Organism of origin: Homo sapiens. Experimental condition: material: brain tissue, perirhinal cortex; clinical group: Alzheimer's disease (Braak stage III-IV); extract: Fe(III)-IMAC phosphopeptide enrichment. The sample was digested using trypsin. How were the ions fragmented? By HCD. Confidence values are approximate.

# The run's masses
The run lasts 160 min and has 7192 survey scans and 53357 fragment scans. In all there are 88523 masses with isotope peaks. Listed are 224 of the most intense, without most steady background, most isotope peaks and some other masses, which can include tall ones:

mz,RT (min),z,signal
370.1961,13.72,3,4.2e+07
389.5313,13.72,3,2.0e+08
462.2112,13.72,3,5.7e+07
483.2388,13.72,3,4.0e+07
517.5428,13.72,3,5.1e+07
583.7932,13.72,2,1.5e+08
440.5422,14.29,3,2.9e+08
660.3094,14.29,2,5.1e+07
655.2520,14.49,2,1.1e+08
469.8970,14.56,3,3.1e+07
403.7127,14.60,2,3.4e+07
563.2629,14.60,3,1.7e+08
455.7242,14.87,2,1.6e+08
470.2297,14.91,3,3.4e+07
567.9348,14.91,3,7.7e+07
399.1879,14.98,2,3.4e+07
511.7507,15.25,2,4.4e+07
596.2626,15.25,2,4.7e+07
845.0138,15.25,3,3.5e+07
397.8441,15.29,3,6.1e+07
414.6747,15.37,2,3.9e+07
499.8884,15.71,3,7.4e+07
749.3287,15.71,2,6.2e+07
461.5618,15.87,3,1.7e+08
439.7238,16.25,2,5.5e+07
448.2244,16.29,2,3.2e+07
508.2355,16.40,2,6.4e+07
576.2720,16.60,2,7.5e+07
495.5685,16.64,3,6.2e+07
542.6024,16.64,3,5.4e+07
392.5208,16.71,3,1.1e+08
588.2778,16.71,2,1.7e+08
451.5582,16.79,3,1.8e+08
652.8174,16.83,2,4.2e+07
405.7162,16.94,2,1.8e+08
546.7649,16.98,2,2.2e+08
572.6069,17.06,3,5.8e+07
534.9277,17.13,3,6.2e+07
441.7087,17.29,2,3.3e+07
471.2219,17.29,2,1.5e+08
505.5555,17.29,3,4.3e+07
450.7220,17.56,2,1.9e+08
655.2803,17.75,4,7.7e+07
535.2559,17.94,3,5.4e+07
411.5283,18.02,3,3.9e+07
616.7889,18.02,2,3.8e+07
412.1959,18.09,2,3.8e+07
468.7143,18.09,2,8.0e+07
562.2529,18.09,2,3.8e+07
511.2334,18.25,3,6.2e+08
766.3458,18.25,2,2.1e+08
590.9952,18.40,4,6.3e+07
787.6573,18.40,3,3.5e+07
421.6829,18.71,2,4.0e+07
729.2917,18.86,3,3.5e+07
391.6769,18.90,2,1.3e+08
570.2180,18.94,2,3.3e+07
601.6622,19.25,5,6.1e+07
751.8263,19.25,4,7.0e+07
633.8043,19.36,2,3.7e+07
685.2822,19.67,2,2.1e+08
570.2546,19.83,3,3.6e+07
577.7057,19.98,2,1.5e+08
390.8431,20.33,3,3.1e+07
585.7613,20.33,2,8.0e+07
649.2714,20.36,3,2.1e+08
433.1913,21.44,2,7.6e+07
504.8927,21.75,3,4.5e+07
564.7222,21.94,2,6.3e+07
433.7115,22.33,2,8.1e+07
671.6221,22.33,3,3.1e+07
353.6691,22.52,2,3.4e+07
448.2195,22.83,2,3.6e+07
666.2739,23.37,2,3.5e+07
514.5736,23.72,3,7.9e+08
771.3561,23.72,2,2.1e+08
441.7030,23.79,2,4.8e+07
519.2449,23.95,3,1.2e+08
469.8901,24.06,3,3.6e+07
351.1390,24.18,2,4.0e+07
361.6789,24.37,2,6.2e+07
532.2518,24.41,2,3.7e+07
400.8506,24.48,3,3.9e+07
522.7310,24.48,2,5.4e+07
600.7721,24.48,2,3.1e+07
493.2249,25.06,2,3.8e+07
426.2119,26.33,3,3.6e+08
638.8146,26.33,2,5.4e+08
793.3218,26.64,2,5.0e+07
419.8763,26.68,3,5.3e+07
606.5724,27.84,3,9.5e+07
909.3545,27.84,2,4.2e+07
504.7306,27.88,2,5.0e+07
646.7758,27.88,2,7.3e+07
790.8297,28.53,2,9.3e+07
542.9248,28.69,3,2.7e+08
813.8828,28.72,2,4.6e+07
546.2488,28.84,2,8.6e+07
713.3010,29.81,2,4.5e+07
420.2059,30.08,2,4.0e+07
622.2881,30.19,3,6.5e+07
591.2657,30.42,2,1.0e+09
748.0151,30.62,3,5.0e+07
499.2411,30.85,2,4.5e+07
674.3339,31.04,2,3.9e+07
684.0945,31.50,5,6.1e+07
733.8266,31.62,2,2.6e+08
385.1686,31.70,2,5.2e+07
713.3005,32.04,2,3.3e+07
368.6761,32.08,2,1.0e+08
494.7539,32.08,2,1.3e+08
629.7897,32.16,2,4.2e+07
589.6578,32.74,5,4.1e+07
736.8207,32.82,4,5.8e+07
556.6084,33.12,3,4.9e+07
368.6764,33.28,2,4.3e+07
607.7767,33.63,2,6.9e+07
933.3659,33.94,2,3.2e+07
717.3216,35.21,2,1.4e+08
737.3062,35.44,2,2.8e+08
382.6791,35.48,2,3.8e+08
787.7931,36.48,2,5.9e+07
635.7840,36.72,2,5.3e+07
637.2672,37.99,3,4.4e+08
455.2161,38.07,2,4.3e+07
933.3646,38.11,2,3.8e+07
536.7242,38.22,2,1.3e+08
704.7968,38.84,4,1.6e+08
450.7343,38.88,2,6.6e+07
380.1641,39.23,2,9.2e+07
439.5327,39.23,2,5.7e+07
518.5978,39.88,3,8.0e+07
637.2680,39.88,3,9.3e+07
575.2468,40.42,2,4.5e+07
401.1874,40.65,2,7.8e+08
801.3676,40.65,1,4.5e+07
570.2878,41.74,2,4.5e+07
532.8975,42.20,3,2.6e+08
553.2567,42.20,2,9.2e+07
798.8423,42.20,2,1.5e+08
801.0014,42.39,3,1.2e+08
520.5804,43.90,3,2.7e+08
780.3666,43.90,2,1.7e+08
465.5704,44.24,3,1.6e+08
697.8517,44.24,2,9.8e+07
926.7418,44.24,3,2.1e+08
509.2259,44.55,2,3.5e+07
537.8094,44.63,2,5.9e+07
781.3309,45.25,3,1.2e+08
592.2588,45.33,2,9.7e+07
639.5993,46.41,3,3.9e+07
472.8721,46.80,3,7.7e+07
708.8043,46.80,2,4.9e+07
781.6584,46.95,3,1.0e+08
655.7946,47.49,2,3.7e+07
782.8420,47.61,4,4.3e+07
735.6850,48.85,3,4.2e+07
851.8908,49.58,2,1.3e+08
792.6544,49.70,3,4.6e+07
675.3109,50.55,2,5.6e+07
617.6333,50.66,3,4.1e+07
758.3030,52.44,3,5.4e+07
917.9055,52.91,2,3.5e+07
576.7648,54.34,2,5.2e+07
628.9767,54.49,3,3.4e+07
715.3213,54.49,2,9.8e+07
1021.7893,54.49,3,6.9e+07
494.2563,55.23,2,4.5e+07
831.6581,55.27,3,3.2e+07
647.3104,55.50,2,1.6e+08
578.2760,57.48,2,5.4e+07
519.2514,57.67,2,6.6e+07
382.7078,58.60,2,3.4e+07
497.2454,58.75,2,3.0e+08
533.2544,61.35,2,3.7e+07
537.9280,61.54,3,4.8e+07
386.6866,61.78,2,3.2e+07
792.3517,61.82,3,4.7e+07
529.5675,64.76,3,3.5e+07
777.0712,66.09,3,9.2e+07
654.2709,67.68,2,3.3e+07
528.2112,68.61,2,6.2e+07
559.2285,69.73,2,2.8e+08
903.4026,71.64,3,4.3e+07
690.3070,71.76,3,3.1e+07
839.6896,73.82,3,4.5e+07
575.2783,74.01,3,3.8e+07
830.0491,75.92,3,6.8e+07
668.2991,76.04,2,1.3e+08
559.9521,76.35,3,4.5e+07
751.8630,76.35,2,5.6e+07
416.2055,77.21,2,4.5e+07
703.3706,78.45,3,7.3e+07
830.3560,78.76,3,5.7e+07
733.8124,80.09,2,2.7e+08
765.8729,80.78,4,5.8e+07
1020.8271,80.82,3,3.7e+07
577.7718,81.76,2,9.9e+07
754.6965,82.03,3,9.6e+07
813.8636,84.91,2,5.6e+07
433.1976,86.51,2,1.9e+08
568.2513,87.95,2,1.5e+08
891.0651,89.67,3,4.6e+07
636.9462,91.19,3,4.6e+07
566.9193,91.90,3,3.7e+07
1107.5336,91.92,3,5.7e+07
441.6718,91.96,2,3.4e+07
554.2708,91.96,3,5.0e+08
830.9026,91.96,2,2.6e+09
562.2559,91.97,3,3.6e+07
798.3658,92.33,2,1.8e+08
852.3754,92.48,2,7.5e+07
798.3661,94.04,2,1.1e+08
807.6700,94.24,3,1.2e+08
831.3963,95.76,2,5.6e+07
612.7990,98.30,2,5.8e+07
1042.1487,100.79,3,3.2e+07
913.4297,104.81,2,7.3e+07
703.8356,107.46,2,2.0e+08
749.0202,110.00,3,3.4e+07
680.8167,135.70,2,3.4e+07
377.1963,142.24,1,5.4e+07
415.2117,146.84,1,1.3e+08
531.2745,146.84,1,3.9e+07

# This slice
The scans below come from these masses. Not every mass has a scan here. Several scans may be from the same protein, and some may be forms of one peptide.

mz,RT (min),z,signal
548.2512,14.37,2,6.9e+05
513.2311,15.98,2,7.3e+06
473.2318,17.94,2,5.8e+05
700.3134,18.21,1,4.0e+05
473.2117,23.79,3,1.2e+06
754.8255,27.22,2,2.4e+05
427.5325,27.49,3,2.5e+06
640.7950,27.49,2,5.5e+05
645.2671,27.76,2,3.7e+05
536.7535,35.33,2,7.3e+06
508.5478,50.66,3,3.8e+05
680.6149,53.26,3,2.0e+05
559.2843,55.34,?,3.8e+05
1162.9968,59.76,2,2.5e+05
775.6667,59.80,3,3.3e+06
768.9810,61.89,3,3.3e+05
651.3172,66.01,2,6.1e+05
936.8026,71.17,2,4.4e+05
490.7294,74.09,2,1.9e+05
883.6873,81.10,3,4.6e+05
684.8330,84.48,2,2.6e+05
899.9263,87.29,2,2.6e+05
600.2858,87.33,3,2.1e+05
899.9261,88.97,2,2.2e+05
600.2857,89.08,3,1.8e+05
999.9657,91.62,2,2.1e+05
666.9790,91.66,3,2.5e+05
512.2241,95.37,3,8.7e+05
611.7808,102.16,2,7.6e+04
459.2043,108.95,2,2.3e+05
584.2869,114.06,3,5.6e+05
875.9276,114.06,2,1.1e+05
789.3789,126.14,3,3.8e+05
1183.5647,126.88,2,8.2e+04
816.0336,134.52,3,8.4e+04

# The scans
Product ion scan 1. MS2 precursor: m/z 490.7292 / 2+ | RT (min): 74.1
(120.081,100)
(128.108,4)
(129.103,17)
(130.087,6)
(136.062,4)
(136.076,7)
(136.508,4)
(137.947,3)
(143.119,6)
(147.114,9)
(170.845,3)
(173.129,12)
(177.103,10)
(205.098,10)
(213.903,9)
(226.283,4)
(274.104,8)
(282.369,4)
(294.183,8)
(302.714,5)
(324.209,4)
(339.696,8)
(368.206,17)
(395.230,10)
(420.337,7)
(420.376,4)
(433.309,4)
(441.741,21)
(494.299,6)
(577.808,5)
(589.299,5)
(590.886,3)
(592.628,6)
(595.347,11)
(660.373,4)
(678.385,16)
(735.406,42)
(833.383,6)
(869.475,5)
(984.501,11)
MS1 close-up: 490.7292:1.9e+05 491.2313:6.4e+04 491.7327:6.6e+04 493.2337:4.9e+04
Sequence: FGT[+79.9663]TVTFK (confidence 98%)
Source protein: V-type proton ATPase subunit S1 (ATP6AP1, Q15904)
What each peak is: imm F (120.081), y7-98 (735.406), prec-98^2 (441.741), y1-18 (129.103), y7-98^2 (368.206), y6-98 (678.385), y5 (595.347), b2 (205.098), y3 (395.230), a2 (177.103), y1 (147.114), y2 (294.183), y6-98^2 (339.696), y7 (833.383), y4 (494.299), y1-17 (130.087), b6-98 (589.299)

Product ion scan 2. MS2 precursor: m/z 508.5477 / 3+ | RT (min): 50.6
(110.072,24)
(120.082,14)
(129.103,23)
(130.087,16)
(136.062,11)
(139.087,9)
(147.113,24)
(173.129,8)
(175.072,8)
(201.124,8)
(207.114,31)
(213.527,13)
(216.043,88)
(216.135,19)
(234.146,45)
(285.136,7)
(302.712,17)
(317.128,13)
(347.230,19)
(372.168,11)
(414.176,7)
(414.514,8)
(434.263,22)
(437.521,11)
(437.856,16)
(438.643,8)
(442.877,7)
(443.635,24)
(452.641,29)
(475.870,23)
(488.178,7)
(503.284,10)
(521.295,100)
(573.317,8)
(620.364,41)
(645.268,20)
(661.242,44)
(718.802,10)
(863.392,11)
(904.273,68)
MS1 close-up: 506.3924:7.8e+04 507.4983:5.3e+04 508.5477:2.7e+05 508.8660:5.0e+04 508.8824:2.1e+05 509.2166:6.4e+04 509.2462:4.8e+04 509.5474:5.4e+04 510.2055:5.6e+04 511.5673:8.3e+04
Sequence: SFHC[+57.0215]EY[+79.9663]VSSLSK (confidence 99%)
Source protein: V-type proton ATPase subunit S1 (ATP6AP1, Q15904)
What each peak is: y5 (521.295), imm Y(ph) (216.043), b6 (904.273), y2 (234.146), b5 (661.242), y6 (620.364), a2 (207.114), b6^2 (452.641), y1 (147.113), imm H (110.072), b6-18^2 (443.635), y1-18 (129.103), y4 (434.263), y10^2 (645.268), y3 (347.230), y2-18 (216.135), y1-17 (130.087), imm F (120.082), y7 (863.392), b3 (372.168), y11^2 (718.802), y5-18 (503.284), SL internal (201.124), SS internal (175.072), SL-28 internal (173.129), FH internal (285.136)

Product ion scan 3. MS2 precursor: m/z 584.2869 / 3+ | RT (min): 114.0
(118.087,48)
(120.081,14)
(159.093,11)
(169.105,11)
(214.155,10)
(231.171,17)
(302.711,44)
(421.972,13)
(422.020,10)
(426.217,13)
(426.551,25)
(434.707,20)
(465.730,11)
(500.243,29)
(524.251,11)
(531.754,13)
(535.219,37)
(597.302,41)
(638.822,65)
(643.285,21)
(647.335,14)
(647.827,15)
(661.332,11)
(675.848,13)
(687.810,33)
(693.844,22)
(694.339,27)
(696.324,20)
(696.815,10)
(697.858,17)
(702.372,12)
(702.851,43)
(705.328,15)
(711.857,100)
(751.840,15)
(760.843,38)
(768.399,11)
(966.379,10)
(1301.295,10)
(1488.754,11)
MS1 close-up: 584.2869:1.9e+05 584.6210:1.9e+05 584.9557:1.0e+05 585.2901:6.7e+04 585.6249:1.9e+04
Sequence: FDDHKGPTIS[+79.9663]LTQIV (confidence 65%); alternatively FDDHKGPT[+79.9663]ISLTQIV (confidence 25%)
The doubt is over which residue is modified.
Source protein: V-type proton ATPase subunit S1 (ATP6AP1, Q15904)
What each peak is under the best match: b13-98^2 (711.857), y1 (118.087), b11-98^2 (597.302), b13^2 (760.843), b12-18^2 (687.810), b5 (643.285), y2 (231.171), b12-98^2 (647.827), b13-18^2 (751.840), imm F (120.081), b14-98^2 (768.399), y13 (1488.754), b12^2 (696.815)

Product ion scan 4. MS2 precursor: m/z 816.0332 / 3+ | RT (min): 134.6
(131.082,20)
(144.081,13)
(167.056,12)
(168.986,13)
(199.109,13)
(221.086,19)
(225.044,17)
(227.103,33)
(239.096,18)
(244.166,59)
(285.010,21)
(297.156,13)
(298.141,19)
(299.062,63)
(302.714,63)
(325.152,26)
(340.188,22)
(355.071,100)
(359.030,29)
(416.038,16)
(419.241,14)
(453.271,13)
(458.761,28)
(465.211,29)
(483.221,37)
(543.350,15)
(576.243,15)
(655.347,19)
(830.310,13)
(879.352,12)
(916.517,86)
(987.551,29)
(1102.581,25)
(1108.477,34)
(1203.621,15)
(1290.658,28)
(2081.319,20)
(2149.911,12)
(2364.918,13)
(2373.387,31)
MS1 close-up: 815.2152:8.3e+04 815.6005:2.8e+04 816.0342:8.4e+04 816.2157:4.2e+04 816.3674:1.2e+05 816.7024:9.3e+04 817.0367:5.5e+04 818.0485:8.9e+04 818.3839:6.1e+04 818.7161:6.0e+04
Sequence: S[+79.9663]APSSAPST[+79.9663]PLSTDAPEFLSVPK (confidence 25%); alternatively SAPS[+79.9663]SAPST[+79.9663]PLSTDAPEFLSVPK (confidence 15%); alternatively S[+79.9663]APSSAPS[+79.9663]TPLSTDAPEFLSVPK (confidence 15%); alternatively SAPSS[+79.9663]APST[+79.9663]PLSTDAPEFLSVPK (confidence 15%)
The doubt is over which residue is modified.
Source protein: Cytoplasmic phosphatidylinositol transfer protein 1 (PITPNC1, Q9UKF7), if the peptide is right
What each peak is under the best match: y8 (916.517), y2 (244.166), b6-98 (483.221), y9 (987.551), y8^2 (458.761), y12 (1290.658), b4-98 (325.152), y10 (1102.581), APE internal (298.141), y5 (543.350), PST[+79.9663]PL internal (576.243), y11 (1203.621)

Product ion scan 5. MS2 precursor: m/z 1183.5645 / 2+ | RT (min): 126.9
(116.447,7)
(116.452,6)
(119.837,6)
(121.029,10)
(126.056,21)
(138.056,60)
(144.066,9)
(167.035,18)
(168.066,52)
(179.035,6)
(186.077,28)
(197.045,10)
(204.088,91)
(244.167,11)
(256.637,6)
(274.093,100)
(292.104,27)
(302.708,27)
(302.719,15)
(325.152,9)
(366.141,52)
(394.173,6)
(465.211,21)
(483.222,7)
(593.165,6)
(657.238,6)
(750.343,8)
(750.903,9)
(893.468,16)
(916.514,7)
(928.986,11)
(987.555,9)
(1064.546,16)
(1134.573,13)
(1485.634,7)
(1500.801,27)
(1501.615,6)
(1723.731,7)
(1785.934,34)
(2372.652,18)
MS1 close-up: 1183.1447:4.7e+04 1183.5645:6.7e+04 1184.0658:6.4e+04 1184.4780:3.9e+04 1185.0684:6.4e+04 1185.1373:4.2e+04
Sequence: S[+79.9663]APSSAPSTPLSTDAPEFLSVPK (confidence 90%)
Source protein: Cytoplasmic phosphatidylinositol transfer protein 1 (PITPNC1, Q9UKF7)
What each peak is: y17 (1785.934), y14 (1500.801), y17^2 (893.468), y21^2 (1064.546), prec-98^2 (1134.573), y18^2 (928.986), y2 (244.167), y9 (987.555), y14^2 (750.903), b4-98 (325.152), b6-98 (483.222), y8 (916.514)

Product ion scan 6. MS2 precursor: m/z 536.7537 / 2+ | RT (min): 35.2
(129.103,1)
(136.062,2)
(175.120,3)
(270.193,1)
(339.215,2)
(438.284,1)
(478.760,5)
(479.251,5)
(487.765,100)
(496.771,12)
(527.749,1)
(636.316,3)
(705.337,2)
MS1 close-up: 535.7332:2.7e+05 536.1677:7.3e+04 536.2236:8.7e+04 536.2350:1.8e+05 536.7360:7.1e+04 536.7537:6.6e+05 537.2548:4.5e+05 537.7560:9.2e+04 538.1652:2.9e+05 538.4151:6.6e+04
Sequence: RLS[+79.9663]VGSSMR (confidence 98%)
Source protein: Large neutral amino acids transporter small subunit 4 (SLC43A2, Q8N370)
What each peak is: prec-98^2 (487.765), y1 (175.120), y6 (636.316), b3-98 (339.215), y7-98 (705.337), b2 (270.193), b4-98 (438.284), prec-18^2 (527.749)

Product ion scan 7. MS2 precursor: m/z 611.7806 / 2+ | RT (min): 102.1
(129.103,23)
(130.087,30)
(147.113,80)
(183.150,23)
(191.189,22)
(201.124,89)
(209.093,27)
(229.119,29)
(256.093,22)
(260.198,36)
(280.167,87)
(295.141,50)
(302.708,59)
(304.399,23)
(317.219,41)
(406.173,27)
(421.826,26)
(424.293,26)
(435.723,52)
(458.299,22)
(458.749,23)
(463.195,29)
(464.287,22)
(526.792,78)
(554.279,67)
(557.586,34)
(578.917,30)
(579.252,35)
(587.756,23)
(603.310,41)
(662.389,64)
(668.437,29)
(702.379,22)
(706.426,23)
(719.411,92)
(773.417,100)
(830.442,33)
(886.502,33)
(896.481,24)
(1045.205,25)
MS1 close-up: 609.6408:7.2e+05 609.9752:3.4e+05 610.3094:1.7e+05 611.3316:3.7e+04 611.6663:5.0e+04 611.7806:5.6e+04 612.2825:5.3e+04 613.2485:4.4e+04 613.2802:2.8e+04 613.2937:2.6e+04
Sequence: [-17.0265]-QPS[+79.9663]QGPTFGIK (confidence 99%)
Source protein: C-1-tetrahydrofolate synthase, cytoplasmic (MTHFD1, P11586)
What each peak is: y7 (719.411), y1 (147.113), y6 (662.389), y3 (317.219), y2 (260.198), y8-17 (830.442), y1-17 (130.087), b5-98 (463.195), b4-98 (406.173), b2 (209.093), y1-18 (129.103), y9-98^2 (458.749), y7-17 (702.379), y4 (464.287)

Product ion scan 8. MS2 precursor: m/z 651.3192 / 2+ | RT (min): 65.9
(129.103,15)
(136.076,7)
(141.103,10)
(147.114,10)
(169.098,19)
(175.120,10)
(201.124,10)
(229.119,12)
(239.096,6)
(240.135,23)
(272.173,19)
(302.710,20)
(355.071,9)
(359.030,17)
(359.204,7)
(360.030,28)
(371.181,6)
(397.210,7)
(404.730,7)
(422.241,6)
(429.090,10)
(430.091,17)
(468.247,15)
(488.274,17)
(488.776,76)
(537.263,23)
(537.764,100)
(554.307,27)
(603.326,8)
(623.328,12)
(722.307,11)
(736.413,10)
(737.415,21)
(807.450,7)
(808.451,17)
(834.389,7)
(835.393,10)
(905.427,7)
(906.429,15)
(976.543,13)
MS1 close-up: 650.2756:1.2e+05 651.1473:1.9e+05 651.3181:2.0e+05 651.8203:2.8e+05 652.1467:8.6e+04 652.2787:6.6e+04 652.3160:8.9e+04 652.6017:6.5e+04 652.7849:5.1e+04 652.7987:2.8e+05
Sequence: LDPAALS[+79.9663]PANPR (confidence 99%)
Source protein: Membrane-associated phosphatidylinositol transfer protein 3 (PITPNM3, Q9BZ71)
What each peak is: y5 (554.307), PAA internal (240.135), y10^2 (537.263), y2 (272.173), y10-98^2 (488.274), b5 (468.247), y6-98 (623.328), b2 (229.119), y1 (175.120), a2 (201.124), y7-98 (736.413), y8-98 (807.450), b4 (397.210), y8 (905.427), y7 (834.389)

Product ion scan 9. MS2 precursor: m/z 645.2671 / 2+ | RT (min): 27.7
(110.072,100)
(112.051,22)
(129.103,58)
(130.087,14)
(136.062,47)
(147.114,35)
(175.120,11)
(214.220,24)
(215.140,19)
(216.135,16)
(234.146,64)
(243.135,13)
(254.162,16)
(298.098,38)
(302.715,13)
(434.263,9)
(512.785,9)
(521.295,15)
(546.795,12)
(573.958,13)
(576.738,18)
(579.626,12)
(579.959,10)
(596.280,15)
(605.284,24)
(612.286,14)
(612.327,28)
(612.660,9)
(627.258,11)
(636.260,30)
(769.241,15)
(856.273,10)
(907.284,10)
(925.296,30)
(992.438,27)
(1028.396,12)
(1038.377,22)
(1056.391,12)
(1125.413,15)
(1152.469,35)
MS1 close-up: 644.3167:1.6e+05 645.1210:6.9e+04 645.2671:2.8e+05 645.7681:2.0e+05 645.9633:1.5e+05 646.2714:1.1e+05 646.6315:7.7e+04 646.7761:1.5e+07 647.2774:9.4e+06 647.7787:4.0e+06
Relative to scan 2, this peptide measures about 234.10 Da lighter. The peaks in common include scan 2's y1, y2, y4 and y5.
Sequence: HC[+57.0215]EY[+79.9663]VSSLSK (confidence 99%)
Source protein: V-type proton ATPase subunit S1 (ATP6AP1, Q15904)
What each peak is: imm H (110.072), y2 (234.146), y1-18 (129.103), b2 (298.098), y9 (1152.469), y1 (147.114), prec-18^2 (636.260), b7-18 (925.296), y8 (992.438), b8-18 (1038.377), y9^2 (576.738), y2-18 (216.135), y5 (521.295), b9-18 (1125.413), b5 (769.241), prec-98^2 (596.280), y1-17 (130.087), b8 (1056.391), a8 (1028.396), b6 (856.273), y4 (434.263)

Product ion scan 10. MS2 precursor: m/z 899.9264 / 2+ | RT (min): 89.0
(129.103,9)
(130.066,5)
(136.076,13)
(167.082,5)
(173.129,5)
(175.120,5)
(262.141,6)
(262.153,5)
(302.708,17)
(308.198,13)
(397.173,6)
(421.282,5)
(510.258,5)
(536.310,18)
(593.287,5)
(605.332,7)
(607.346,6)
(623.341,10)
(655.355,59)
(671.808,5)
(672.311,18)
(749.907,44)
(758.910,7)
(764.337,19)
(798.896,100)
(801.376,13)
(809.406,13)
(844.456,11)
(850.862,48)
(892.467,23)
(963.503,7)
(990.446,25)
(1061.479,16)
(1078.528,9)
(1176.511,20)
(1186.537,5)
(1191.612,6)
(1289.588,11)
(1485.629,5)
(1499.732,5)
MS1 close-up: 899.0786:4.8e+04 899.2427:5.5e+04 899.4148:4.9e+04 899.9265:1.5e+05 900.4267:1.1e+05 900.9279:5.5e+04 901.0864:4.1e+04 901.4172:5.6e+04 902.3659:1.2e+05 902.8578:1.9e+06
Sequence: DSPPLLDAPAS[+79.9663]PPQASR (confidence 99%)
Source protein: Membrane-associated phosphatidylinositol transfer protein 3 (PITPNM3, Q9BZ71)
What each peak is: y15^2 (798.896), y6 (655.355), y15-98^2 (749.907), y9 (990.446), y9-98 (892.467), y11 (1176.511), PPLLD internal (536.310), y10 (1061.479), b8 (809.406), PPL internal (308.198), y12 (1289.588), b6 (623.341), y11-98 (1078.528), b6-18 (605.332), y10-98 (963.503), PPLLDA internal (607.346), y12-98 (1191.612), b4 (397.173), PPLL internal (421.282), b5 (510.258), y1 (175.120), y14 (1499.732), y2 (262.153)

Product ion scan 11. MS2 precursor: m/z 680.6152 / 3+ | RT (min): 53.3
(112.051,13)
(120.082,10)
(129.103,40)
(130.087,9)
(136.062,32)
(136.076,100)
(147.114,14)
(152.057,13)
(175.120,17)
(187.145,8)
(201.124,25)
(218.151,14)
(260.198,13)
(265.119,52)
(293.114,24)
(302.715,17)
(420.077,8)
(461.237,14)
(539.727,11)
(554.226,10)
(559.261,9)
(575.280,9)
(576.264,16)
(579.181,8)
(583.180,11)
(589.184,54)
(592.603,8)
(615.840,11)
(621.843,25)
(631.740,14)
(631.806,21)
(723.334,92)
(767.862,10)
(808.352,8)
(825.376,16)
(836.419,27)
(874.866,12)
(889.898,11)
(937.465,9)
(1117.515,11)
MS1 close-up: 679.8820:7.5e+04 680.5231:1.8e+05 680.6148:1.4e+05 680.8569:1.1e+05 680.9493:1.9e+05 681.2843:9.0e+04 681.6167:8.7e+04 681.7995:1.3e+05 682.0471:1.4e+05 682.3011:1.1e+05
Sequence: YEDNKGS[+79.9663]NDTIFDNEAK (confidence 98%)
Source protein: Cytoplasmic phosphatidylinositol transfer protein 1 (PITPNC1, Q9UKF7)
What each peak is: imm Y (136.076), y6 (723.334), a2 (265.119), y1-18 (129.103), y7 (836.419), y2-17 (201.124), b2 (293.114), y15-98^2 (825.376), y5 (576.264), y4 (461.237), y1 (147.114), y2 (218.151), y16-98^2 (889.898), y14-98^2 (767.862), imm F (120.082), y8 (937.465), y1-17 (130.087)

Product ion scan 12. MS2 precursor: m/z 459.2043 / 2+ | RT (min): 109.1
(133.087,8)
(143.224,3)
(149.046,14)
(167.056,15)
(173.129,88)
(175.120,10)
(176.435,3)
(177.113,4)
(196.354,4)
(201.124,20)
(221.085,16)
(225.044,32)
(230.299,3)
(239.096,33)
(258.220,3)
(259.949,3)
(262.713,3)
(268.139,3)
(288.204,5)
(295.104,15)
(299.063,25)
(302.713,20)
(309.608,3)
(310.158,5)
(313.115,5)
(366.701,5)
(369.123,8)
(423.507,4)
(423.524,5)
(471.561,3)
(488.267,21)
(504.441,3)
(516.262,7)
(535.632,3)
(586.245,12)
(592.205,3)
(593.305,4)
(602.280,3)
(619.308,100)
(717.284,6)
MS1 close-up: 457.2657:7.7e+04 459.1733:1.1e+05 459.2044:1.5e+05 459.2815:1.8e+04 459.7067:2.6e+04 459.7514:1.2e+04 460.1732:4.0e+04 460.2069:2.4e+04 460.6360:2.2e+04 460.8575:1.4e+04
Sequence: SLMS[+79.9663]MIR (confidence 99%)
Source protein: Shootin-1 (SHTN1, A0MZ66)
What each peak is: y5-98 (619.308), a2 (173.129), y4-98 (488.267), b2 (201.124), y4 (586.245), y1 (175.120), y5 (717.284), y5-98^2 (310.158), y2 (288.204), y6-98^2 (366.701)

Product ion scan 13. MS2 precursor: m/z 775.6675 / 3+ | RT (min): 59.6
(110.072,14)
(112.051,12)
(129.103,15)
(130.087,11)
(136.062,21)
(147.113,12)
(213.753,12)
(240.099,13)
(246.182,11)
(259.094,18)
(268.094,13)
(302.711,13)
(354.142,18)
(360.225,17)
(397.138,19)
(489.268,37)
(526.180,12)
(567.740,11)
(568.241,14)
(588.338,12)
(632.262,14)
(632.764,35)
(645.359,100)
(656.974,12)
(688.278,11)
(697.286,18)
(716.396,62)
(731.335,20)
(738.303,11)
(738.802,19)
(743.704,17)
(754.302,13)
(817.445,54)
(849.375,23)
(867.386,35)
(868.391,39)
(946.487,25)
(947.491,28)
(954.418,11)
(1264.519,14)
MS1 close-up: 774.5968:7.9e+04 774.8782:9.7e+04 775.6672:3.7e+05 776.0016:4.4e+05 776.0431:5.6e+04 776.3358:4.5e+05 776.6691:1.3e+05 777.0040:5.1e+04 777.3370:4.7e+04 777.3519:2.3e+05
Sequence: SEHPESSLSS[+79.9663]EEETAGVENVK (confidence 95%)
Source protein: Receptor-type tyrosine-protein phosphatase N2 (PTPRN2, Q92932)
What each peak is: y6 (645.359), y7 (716.396), y8 (817.445), b8 M+1 (868.391), y4 (489.268), b8 (867.386), y9 M+1 (947.491), y9 (946.487), b8-18 (849.375), EE internal (259.094), b3 (354.142), y3 (360.225), y1-18 (129.103), imm H (110.072), b7 (754.302), y1 (147.113), y5 (588.338), y2 (246.182), b9 (954.418), y1-17 (130.087)

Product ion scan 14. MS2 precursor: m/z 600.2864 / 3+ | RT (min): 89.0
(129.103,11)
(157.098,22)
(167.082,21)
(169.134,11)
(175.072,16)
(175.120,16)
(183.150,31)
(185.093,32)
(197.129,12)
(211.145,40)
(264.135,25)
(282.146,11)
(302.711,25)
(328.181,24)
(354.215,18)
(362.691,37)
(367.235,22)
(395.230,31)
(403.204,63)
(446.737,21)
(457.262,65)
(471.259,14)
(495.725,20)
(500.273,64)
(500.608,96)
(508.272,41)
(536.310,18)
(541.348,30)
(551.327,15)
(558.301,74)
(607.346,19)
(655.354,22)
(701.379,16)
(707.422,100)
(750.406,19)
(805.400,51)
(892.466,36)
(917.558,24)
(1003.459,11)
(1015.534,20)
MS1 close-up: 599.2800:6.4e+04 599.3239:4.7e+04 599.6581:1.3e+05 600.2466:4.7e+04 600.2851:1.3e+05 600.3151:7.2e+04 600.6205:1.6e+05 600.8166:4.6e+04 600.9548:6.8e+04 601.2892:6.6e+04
Sequence: DSPPLLDAPAS[+79.9663]PPQASR (confidence 90%)
Source protein: Membrane-associated phosphatidylinositol transfer protein 3 (PITPNM3, Q9BZ71)
What each peak is: y5 (558.301), y7-98^2 (362.691), y9-98 (892.466), SPPL internal (395.230), SPP-18 internal (264.135), y6^2 (328.181), y6 (655.354), y9-98^2 (446.737), y9^2 (495.725), PPLLDA internal (607.346), PPLLD internal (536.310), a2 (175.072), y1 (175.120), y14-98^2 (701.379), SPP internal (282.146)

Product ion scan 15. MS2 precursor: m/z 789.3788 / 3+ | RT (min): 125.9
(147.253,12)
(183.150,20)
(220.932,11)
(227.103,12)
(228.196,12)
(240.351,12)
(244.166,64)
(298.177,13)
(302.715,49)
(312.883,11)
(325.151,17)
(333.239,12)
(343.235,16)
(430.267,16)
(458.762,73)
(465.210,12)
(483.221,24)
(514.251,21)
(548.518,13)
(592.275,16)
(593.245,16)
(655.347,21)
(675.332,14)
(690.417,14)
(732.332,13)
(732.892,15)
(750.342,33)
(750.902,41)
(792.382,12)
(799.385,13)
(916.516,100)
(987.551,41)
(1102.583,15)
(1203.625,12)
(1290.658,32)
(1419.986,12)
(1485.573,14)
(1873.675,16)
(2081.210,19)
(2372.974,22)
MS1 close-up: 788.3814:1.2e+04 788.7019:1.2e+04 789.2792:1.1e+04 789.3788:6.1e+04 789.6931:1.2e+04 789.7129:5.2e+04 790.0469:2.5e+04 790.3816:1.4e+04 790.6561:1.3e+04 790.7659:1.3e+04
Sequence: S[+79.9663]APSSAPSTPLSTDAPEFLSVPK (confidence 30%); alternatively SAPS[+79.9663]SAPSTPLSTDAPEFLSVPK (confidence 25%); alternatively SAPSS[+79.9663]APSTPLSTDAPEFLSVPK (confidence 20%); alternatively SAPSSAPST[+79.9663]PLSTDAPEFLSVPK (confidence 10%)
The doubt is over which residue is modified.
Source protein: Cytoplasmic phosphatidylinositol transfer protein 1 (PITPNC1, Q9UKF7)
What each peak is under the best match: y8 (916.516), y8^2 (458.762), y2 (244.166), y14^2 (750.902), y9 (987.551), y12 (1290.658), b6-98 (483.221), PLSTD internal (514.251), b4-98 (325.151), y4 (430.267), y3 (343.235), y10 (1102.583), y6 (690.417), PLS internal (298.177), PE internal (227.103), y11 (1203.625)

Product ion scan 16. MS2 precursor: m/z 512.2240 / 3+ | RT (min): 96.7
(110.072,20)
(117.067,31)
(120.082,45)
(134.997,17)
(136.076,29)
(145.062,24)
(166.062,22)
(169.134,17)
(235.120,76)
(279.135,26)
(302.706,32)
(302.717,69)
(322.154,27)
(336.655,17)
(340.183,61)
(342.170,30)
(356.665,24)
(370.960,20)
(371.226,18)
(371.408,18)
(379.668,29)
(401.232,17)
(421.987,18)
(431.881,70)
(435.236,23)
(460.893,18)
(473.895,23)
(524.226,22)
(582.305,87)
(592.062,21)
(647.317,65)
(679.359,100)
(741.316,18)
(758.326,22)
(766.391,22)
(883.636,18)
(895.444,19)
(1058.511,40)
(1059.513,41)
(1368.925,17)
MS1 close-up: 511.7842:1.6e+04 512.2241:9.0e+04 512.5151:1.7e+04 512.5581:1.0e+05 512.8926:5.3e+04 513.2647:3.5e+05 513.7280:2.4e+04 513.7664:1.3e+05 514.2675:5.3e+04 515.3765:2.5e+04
Sequence: GSPHYFS[+79.9663]PFRPY (confidence 60%); alternatively GS[+79.9663]PHYFSPFRPY (confidence 35%)
The doubt is over which residue is modified.
Source protein: Serine/arginine-rich splicing factor 9 (SRSF9, Q13242)
What each peak is under the best match: y5 (679.359), y4 (582.305), PH internal (235.120), y5^2 (340.183), imm F (120.082), y8-98 M+1 (1059.513), y8-98 (1058.511), a2 (117.067), imm Y (136.076), b7-98^2 (379.668), SPH internal (322.154), y2 (279.135), b2 (145.062), y3 (435.236), b7-98 (758.326), b5-18 (524.226), imm H (110.072), y7-98 (895.444), PFR internal (401.232)

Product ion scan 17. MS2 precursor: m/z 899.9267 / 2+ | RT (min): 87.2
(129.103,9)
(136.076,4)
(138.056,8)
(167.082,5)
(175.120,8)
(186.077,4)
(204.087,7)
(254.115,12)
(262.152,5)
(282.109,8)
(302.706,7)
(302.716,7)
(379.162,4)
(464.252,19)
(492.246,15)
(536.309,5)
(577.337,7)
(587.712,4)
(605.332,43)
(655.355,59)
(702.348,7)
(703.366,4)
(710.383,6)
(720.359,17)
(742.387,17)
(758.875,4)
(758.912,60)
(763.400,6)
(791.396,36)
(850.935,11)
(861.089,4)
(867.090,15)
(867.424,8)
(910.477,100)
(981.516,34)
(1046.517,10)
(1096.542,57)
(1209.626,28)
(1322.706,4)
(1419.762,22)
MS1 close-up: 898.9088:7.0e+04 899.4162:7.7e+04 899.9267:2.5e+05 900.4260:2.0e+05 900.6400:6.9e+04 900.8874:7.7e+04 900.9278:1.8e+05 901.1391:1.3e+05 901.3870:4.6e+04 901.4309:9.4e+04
The same precursor as scan 10, but 2 min earlier. A modification may sit on another residue here, which would move the fragments between the two sites. Recurring here: scan 10's y1, y2 and y6.
Sequence: DS[+79.9663]PPLLDAPASPPQASR (confidence 99%)
Source protein: Membrane-associated phosphatidylinositol transfer protein 3 (PITPNM3, Q9BZ71)
What each peak is: y9 (910.477), y15^2 (758.912), y6 (655.355), y11 (1096.542), b6-98 (605.332), b8-98 (791.396), y10 (981.516), y12 (1209.626), y14 (1419.762), y7 (742.387), b7-98 (720.359), b5-98 (492.246), prec-98^2 (850.935), b11-98 (1046.517), y1 (175.120), b3-98 (282.109), y14^2 (710.383), PPLLD internal (536.309), y2 (262.152), b4-98 (379.162), y13 (1322.706)

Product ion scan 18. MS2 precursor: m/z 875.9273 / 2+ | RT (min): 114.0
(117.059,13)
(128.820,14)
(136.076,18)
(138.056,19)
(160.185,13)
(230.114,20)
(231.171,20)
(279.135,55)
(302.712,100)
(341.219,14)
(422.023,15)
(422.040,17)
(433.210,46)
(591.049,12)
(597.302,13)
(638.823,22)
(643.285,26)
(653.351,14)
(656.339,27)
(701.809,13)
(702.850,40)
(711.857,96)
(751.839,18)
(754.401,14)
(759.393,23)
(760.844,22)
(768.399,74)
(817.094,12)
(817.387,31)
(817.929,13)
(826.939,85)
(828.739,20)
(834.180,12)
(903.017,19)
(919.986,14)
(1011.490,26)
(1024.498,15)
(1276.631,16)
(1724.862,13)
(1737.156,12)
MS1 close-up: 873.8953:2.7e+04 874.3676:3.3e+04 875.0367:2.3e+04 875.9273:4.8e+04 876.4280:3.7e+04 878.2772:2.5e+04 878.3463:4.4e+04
Sequence: FDDHKGPTIS[+79.9663]LTQIV (confidence 85%)
Source protein: V-type proton ATPase subunit S1 (ATP6AP1, Q15904)
What each peak is: b13-98^2 (711.857), prec-98^2 (826.939), b14-98^2 (768.399), b14^2 (817.387), b5 (643.285), b9 (1011.490), b13^2 (760.844), y2 (231.171), b13-18^2 (751.839), y3-18 (341.219), b11-98^2 (597.302)

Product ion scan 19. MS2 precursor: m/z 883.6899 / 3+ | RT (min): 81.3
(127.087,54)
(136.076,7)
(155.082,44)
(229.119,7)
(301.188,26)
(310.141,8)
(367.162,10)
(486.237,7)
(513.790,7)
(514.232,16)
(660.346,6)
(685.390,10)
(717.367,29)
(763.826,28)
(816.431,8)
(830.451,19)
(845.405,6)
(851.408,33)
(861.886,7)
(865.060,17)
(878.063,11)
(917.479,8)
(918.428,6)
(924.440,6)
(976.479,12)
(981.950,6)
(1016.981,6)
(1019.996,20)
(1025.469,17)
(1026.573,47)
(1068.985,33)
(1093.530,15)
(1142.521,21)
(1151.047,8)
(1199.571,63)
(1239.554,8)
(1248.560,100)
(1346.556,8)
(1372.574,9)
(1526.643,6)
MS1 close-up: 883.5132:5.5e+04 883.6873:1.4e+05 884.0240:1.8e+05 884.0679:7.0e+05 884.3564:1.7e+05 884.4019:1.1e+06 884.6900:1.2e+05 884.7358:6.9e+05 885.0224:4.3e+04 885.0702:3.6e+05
Sequence: LDSSEMDHSENEDY[+79.9663]TMSSPLPGK (confidence 20%); alternatively LDSS[+79.9663]EMDHSENEDYTMSSPLPGK (confidence 15%); alternatively LDS[+79.9663]SEMDHSENEDYTMSSPLPGK (confidence 10%); alternatively LDSSEMDHS[+79.9663]ENEDYTMSSPLPGK (confidence 10%)
The doubt is over which residue is modified.
Source protein: Sister chromatid cohesion protein PDS5 homolog B (PDS5B, Q9NTI5), if the peptide is right
What each peak is under the best match: y3 (301.188), y7 (685.390), y9 (917.479), y8 (816.431), b2 (229.119), imm Y (136.076)

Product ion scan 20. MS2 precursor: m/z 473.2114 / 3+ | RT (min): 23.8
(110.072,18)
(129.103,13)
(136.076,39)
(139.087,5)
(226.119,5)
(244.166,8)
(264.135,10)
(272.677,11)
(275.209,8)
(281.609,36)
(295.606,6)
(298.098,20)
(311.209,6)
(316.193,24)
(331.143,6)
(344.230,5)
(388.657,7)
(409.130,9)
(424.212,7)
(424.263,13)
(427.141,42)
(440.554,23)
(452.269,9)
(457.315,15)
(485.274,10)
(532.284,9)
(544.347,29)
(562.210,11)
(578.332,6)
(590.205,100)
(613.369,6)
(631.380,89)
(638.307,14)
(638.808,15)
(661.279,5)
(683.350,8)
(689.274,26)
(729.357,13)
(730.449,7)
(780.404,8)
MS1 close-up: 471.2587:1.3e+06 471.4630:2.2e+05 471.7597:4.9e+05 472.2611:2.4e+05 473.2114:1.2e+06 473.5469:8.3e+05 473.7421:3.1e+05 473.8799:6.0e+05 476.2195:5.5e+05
Sequence: HC[+57.0215]EYVSSLS[+79.9663]KK (confidence 98%)
Source protein: V-type proton ATPase subunit S1 (ATP6AP1, Q15904)
What each peak is: b4 (590.205), y6-98 (631.380), b3 (427.141), imm Y (136.076), y5-98 (544.347), b5 (689.274), y6-98^2 (316.193), prec-98^3 (440.554), b2 (298.098), imm H (110.072), y4-98 (457.315), y1-18 (129.103), y6 (729.357), a4 (562.210), y5-98^2 (272.677), b3-18 (409.130), y2 (275.209), y7-98 (730.449), b6^2 (388.657), b4^2 (295.606), a5 (661.279), y3-98 (344.230)

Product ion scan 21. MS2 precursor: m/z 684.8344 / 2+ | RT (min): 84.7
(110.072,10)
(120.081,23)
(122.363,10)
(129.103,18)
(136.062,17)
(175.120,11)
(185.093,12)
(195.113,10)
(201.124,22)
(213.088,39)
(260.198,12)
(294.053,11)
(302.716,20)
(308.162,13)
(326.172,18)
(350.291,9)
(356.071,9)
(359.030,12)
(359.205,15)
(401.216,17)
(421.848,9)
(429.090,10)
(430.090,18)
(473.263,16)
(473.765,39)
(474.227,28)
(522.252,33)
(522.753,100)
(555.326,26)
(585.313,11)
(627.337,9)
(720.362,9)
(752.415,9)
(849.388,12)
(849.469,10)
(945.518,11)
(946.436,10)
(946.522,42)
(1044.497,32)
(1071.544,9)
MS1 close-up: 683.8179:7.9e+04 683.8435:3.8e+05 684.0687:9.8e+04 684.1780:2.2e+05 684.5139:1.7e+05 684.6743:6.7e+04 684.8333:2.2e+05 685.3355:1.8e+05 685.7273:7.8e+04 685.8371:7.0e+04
Sequence: DPLPPPGLT[+79.9663]PER (confidence 99%)
Source protein: Probable proton-coupled zinc antiporter SLC30A3 (SLC30A3, Q99726)
What each peak is: b2 (213.088), y9^2 (522.252), b3 (326.172), y3 (401.216), y9-98^2 (473.263), b3-18 (308.162), y7 (849.388), a2 (185.093), y9-98 (945.518), y1 (175.120), y8 (946.436)

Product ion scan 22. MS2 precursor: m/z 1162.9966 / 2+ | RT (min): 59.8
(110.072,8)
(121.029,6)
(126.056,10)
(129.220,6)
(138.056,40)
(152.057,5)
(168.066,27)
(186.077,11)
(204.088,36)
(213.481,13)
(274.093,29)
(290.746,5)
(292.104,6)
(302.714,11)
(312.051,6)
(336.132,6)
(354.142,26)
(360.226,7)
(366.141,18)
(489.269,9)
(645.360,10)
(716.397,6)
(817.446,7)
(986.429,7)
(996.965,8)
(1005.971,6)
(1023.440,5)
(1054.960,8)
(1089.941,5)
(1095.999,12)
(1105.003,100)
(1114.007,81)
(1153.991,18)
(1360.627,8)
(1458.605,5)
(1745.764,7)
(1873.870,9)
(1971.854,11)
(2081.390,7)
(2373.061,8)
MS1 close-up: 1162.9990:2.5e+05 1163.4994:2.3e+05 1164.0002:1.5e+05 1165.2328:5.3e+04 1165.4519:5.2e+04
The same neutral mass as scan 13, in a different charge state and at about the same time. Shared peaks include that scan's b3, y3, y4, y6, y7 and y8.
Sequence: SEHPESSLSS[+79.9663]EEETAGVENVK (confidence 60%); alternatively SEHPESSLS[+79.9663]SEEETAGVENVK (confidence 35%)
The doubt is over which residue is modified.
Source protein: Receptor-type tyrosine-protein phosphatase N2 (PTPRN2, Q92932)
What each peak is under the best match: prec-98^2 (1114.007), b3 (354.142), prec-18^2 (1153.991), y18 (1971.854), y6 (645.360), y4 (489.269), y18-98 (1873.870), y19^2 (1054.960), imm H (110.072), y13-98 (1360.627), y3 (360.226), y18^2 (986.429), y8 (817.446), y16 (1745.764), y7 (716.397), y19-98^2 (1005.971), b3-18 (336.132), b10-98 (1023.440), y13 (1458.605), b20^2 (1089.941)

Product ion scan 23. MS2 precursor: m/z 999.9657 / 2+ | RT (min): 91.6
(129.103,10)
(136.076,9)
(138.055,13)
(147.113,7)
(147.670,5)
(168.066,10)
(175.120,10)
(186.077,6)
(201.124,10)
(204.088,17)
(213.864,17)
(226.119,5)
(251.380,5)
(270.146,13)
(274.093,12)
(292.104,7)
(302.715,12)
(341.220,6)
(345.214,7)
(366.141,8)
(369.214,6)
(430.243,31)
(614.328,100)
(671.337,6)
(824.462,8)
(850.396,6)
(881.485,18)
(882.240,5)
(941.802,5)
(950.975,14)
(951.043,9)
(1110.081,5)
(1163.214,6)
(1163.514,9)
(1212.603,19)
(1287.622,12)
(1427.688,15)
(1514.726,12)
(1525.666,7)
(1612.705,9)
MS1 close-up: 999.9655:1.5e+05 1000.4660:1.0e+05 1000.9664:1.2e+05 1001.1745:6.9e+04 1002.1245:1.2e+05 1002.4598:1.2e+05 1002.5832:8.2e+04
Sequence: ISSVSSQFS[+79.9663]DGPIPSPSAR (confidence 99%)
Source protein: Receptor-type tyrosine-protein phosphatase N2 (PTPRN2, Q92932)
What each peak is: y6 (614.328), y4 (430.243), y12-98 (1212.603), y9 (881.485), y14-98 (1427.688), prec-98^2 (950.975), b3-18 (270.146), b13-98 (1287.622), y15-98 (1514.726), y1 (175.120), b2 (201.124), y11 (1163.514), y15 (1612.705), y8 (824.462), y14 (1525.666), b7-18 (671.337), b4-18 (369.214)

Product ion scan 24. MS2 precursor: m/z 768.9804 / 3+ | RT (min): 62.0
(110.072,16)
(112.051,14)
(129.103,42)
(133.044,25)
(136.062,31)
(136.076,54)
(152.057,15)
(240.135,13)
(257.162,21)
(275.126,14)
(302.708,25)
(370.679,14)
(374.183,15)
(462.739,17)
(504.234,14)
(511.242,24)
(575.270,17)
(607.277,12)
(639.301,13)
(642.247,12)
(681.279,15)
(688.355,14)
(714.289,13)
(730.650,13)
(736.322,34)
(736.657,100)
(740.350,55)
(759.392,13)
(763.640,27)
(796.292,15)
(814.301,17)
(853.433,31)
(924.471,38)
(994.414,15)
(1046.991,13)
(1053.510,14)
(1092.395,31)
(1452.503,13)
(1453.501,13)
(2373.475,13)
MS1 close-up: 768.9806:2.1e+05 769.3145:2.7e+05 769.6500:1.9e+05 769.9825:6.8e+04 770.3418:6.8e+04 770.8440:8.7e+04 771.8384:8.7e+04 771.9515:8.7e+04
Sequence: KQS[+79.9663]DSSTYDC[+57.0215]EAITQHHAF (confidence 45%); alternatively KQSDS[+79.9663]STYDC[+57.0215]EAITQHHAF (confidence 35%); alternatively KQSDSS[+79.9663]TYDC[+57.0215]EAITQHHAF (confidence 10%); alternatively KQSDSST[+79.9663]YDC[+57.0215]EAITQHHAF (confidence 5%)
The doubt is over which residue is modified.
Source protein: Membrane-associated phosphatidylinositol transfer protein 3 (PITPNM3, Q9BZ71)
What each peak is under the best match: y6 (740.350), imm Y (136.076), y8 (924.471), prec-98^3 (736.322), y7 (853.433), b9 (1092.395), imm C(cam) (133.044), y4 (511.242), b2 (257.162), b7 (814.301), y8^2 (462.739), imm H (110.072), y3 (374.183), b7-18 (796.292), b9-98 (994.414), y9 (1053.510), y6^2 (370.679), TQHH internal (504.234), HH internal (275.126), b2-17 (240.135), y5 (639.301), b12 M+1 (1453.501), b12 (1452.503), b11-98^2 (642.247), y10^2 (607.277)

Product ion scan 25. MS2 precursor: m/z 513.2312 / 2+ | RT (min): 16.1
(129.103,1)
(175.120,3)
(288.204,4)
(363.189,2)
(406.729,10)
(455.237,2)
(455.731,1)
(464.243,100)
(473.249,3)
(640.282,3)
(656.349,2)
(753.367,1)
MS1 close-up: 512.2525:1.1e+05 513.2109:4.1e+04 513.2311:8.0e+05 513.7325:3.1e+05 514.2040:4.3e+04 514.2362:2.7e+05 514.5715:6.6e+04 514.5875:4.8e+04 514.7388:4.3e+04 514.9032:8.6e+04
Sequence: DRGGAGGS[+79.9663]LR (confidence 99%)
Source protein: Probable proton-coupled zinc antiporter SLC30A3 (SLC30A3, Q99726)
What each peak is: prec-98^2 (464.243), y9-98^2 (406.729), y2 (288.204), y6 (640.282), y1 (175.120), y8-98 (656.349), b9-98 (753.367)

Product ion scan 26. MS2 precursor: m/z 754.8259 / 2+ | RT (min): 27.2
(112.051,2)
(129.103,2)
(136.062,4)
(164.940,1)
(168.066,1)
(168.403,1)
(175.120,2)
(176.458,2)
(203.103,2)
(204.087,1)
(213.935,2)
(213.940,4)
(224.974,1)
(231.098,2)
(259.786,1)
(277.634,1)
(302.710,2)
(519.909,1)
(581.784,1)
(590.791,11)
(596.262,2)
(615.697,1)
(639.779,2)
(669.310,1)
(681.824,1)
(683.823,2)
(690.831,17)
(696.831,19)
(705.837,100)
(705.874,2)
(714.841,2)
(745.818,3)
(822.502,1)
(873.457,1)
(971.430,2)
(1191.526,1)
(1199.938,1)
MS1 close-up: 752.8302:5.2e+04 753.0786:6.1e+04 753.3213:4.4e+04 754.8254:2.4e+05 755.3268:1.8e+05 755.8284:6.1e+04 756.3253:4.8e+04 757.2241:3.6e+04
Sequence: TESGYGSESS[+79.9663]LRR (confidence 35%); alternatively TESGYGSES[+79.9663]SLRR (confidence 30%); alternatively TESGYGS[+79.9663]ESSLRR (confidence 20%)
The doubt is over which residue is modified.
Source protein: Ceramide transfer protein (CERT1, Q9Y5P4)
What each peak is under the best match: prec-98^2 (705.837), y11-98^2 (590.791), prec-18^2 (745.818), y1 (175.120), y11^2 (639.779), a2 (203.103), y10^2 (596.262), b2 (231.098), y8 (971.430), y10 (1191.526), y8-98 (873.457)

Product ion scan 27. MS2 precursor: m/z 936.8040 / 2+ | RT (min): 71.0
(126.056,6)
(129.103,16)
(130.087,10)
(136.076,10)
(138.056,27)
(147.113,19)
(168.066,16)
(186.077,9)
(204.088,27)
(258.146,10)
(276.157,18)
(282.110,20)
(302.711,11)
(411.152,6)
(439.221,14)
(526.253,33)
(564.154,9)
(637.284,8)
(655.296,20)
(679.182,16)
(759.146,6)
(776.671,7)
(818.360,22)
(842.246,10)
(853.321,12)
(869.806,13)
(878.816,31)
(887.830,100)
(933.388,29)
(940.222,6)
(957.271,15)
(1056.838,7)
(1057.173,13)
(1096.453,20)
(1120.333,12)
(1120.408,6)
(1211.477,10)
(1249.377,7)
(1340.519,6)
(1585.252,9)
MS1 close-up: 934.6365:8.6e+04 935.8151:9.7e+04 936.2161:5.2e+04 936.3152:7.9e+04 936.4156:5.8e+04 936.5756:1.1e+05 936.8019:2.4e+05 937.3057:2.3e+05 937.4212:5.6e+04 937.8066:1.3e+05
Sequence: none found

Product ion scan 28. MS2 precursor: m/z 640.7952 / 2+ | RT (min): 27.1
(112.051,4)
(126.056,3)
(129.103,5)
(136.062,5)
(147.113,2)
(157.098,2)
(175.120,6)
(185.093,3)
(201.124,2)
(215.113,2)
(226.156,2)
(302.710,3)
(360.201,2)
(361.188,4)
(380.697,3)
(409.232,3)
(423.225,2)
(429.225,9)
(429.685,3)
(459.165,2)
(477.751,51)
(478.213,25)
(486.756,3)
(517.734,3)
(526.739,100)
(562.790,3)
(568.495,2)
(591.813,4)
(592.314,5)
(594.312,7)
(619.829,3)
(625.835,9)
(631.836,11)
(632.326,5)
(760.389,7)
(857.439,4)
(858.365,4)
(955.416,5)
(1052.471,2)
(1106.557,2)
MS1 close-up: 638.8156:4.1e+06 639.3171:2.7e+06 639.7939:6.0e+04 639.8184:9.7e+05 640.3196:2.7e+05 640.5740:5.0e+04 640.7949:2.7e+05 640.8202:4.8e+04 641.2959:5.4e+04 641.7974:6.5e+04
Sequence: LDPPPS[+79.9663]PHANR (confidence 99%)
Source protein: Arf-GAP with GTPase, ANK repeat and PH domain-containing protein 1 (AGAP1, Q9UPQ3)
What each peak is: y9^2 (526.739), y9-98^2 (477.751), y8^2 (478.213), y8-98^2 (429.225), y5 (594.312), y7-98 (760.389), y1 (175.120), y8 (955.416), y8-98 (857.439), y7 (858.365), y9-18^2 (517.734), y7^2 (429.685), y7-98^2 (380.697), a2 (201.124), y9 (1052.471), PPPS[+79.9663] internal (459.165), b4 (423.225), y3 (360.201)

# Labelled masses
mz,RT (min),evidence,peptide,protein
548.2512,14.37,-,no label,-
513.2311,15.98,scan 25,DRGGAGGS[+79.9663]LR,SLC30A3
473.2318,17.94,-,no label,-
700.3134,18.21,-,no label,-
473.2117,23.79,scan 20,HC[+57.0215]EYVSSLS[+79.9663]KK,ATP6AP1
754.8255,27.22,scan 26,TESGYGSESS[+79.9663]LRR (site uncertain),CERT1
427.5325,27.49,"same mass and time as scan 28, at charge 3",LDPPPS[+79.9663]PHANR,AGAP1
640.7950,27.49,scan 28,LDPPPS[+79.9663]PHANR,AGAP1
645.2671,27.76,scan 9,HC[+57.0215]EY[+79.9663]VSSLSK,ATP6AP1
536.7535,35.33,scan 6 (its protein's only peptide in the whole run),RLS[+79.9663]VGSSMR,SLC43A2 (rests on one peptide)
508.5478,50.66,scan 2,SFHC[+57.0215]EY[+79.9663]VSSLSK,ATP6AP1
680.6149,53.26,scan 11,YEDNKGS[+79.9663]NDTIFDNEAK,PITPNC1
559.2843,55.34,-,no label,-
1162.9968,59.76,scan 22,SEHPESSLSS[+79.9663]EEETAGVENVK (site uncertain),PTPRN2
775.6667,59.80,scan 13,SEHPESSLSS[+79.9663]EEETAGVENVK,PTPRN2
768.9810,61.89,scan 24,KQS[+79.9663]DSSTYDC[+57.0215]EAITQHHAF (site uncertain),PITPNM3
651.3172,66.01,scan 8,LDPAALS[+79.9663]PANPR,PITPNM3
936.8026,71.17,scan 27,no label,-
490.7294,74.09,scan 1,FGT[+79.9663]TVTFK,ATP6AP1
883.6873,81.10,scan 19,LDSSEMDHSENEDY[+79.9663]TMSSPLPGK (only a guess),"PDS5B, if the peptide is right"
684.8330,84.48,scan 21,DPLPPPGLT[+79.9663]PER,SLC30A3
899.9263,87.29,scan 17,DS[+79.9663]PPLLDAPASPPQASR,PITPNM3
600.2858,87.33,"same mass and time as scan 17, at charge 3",DS[+79.9663]PPLLDAPASPPQASR,PITPNM3
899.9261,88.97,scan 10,DSPPLLDAPAS[+79.9663]PPQASR,PITPNM3
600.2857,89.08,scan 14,DSPPLLDAPAS[+79.9663]PPQASR,PITPNM3
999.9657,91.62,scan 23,ISSVSSQFS[+79.9663]DGPIPSPSAR,PTPRN2
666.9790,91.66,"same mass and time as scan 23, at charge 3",ISSVSSQFS[+79.9663]DGPIPSPSAR,PTPRN2
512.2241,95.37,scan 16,GSPHYFS[+79.9663]PFRPY (site uncertain),SRSF9
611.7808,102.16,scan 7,[-17.0265]-QPS[+79.9663]QGPTFGIK,MTHFD1
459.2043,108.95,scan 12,SLMS[+79.9663]MIR,SHTN1
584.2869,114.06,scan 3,FDDHKGPTIS[+79.9663]LTQIV (site uncertain),ATP6AP1
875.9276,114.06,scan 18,FDDHKGPTIS[+79.9663]LTQIV,ATP6AP1
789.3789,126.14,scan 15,S[+79.9663]APSSAPSTPLSTDAPEFLSVPK (site uncertain),PITPNC1
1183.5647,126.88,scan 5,S[+79.9663]APSSAPSTPLSTDAPEFLSVPK,PITPNC1
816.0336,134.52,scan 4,S[+79.9663]APSSAPST[+79.9663]PLSTDAPEFLSVPK (only a guess),"PITPNC1, if the peptide is right"

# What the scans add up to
- Scans 1, 2, 3, 9, 18 and 20: 5 peptides of V-type proton ATPase subunit S1 (ATP6AP1, Q15904). These scans cover residues 317-324, 368-380 and 456-470 of its 470 residues.
- Scans 5, 11 and 15: 2 peptides of Cytoplasmic phosphatidylinositol transfer protein 1 (PITPNC1, Q9UKF7). These scans cover residues 113-129 and 270-292 of its 332 residues. Scan 4 may belong here too.
- Scans 8, 10, 14, 17 and 24: 3 peptides of Membrane-associated phosphatidylinositol transfer protein 3 (PITPNM3, Q9BZ71). These scans cover residues 341-359, 494-510 and 606-617 of its 974 residues.
- Scans 13, 22 and 23: 2 peptides of Receptor-type tyrosine-protein phosphatase N2 (PTPRN2, Q92932). These scans cover residues 428-448 and 690-708 of its 1015 residues.
- Scans 21 and 25: 2 peptides of Probable proton-coupled zinc antiporter SLC30A3 (SLC30A3, Q99726). These scans cover residues 20-29 and 58-69 of its 388 residues.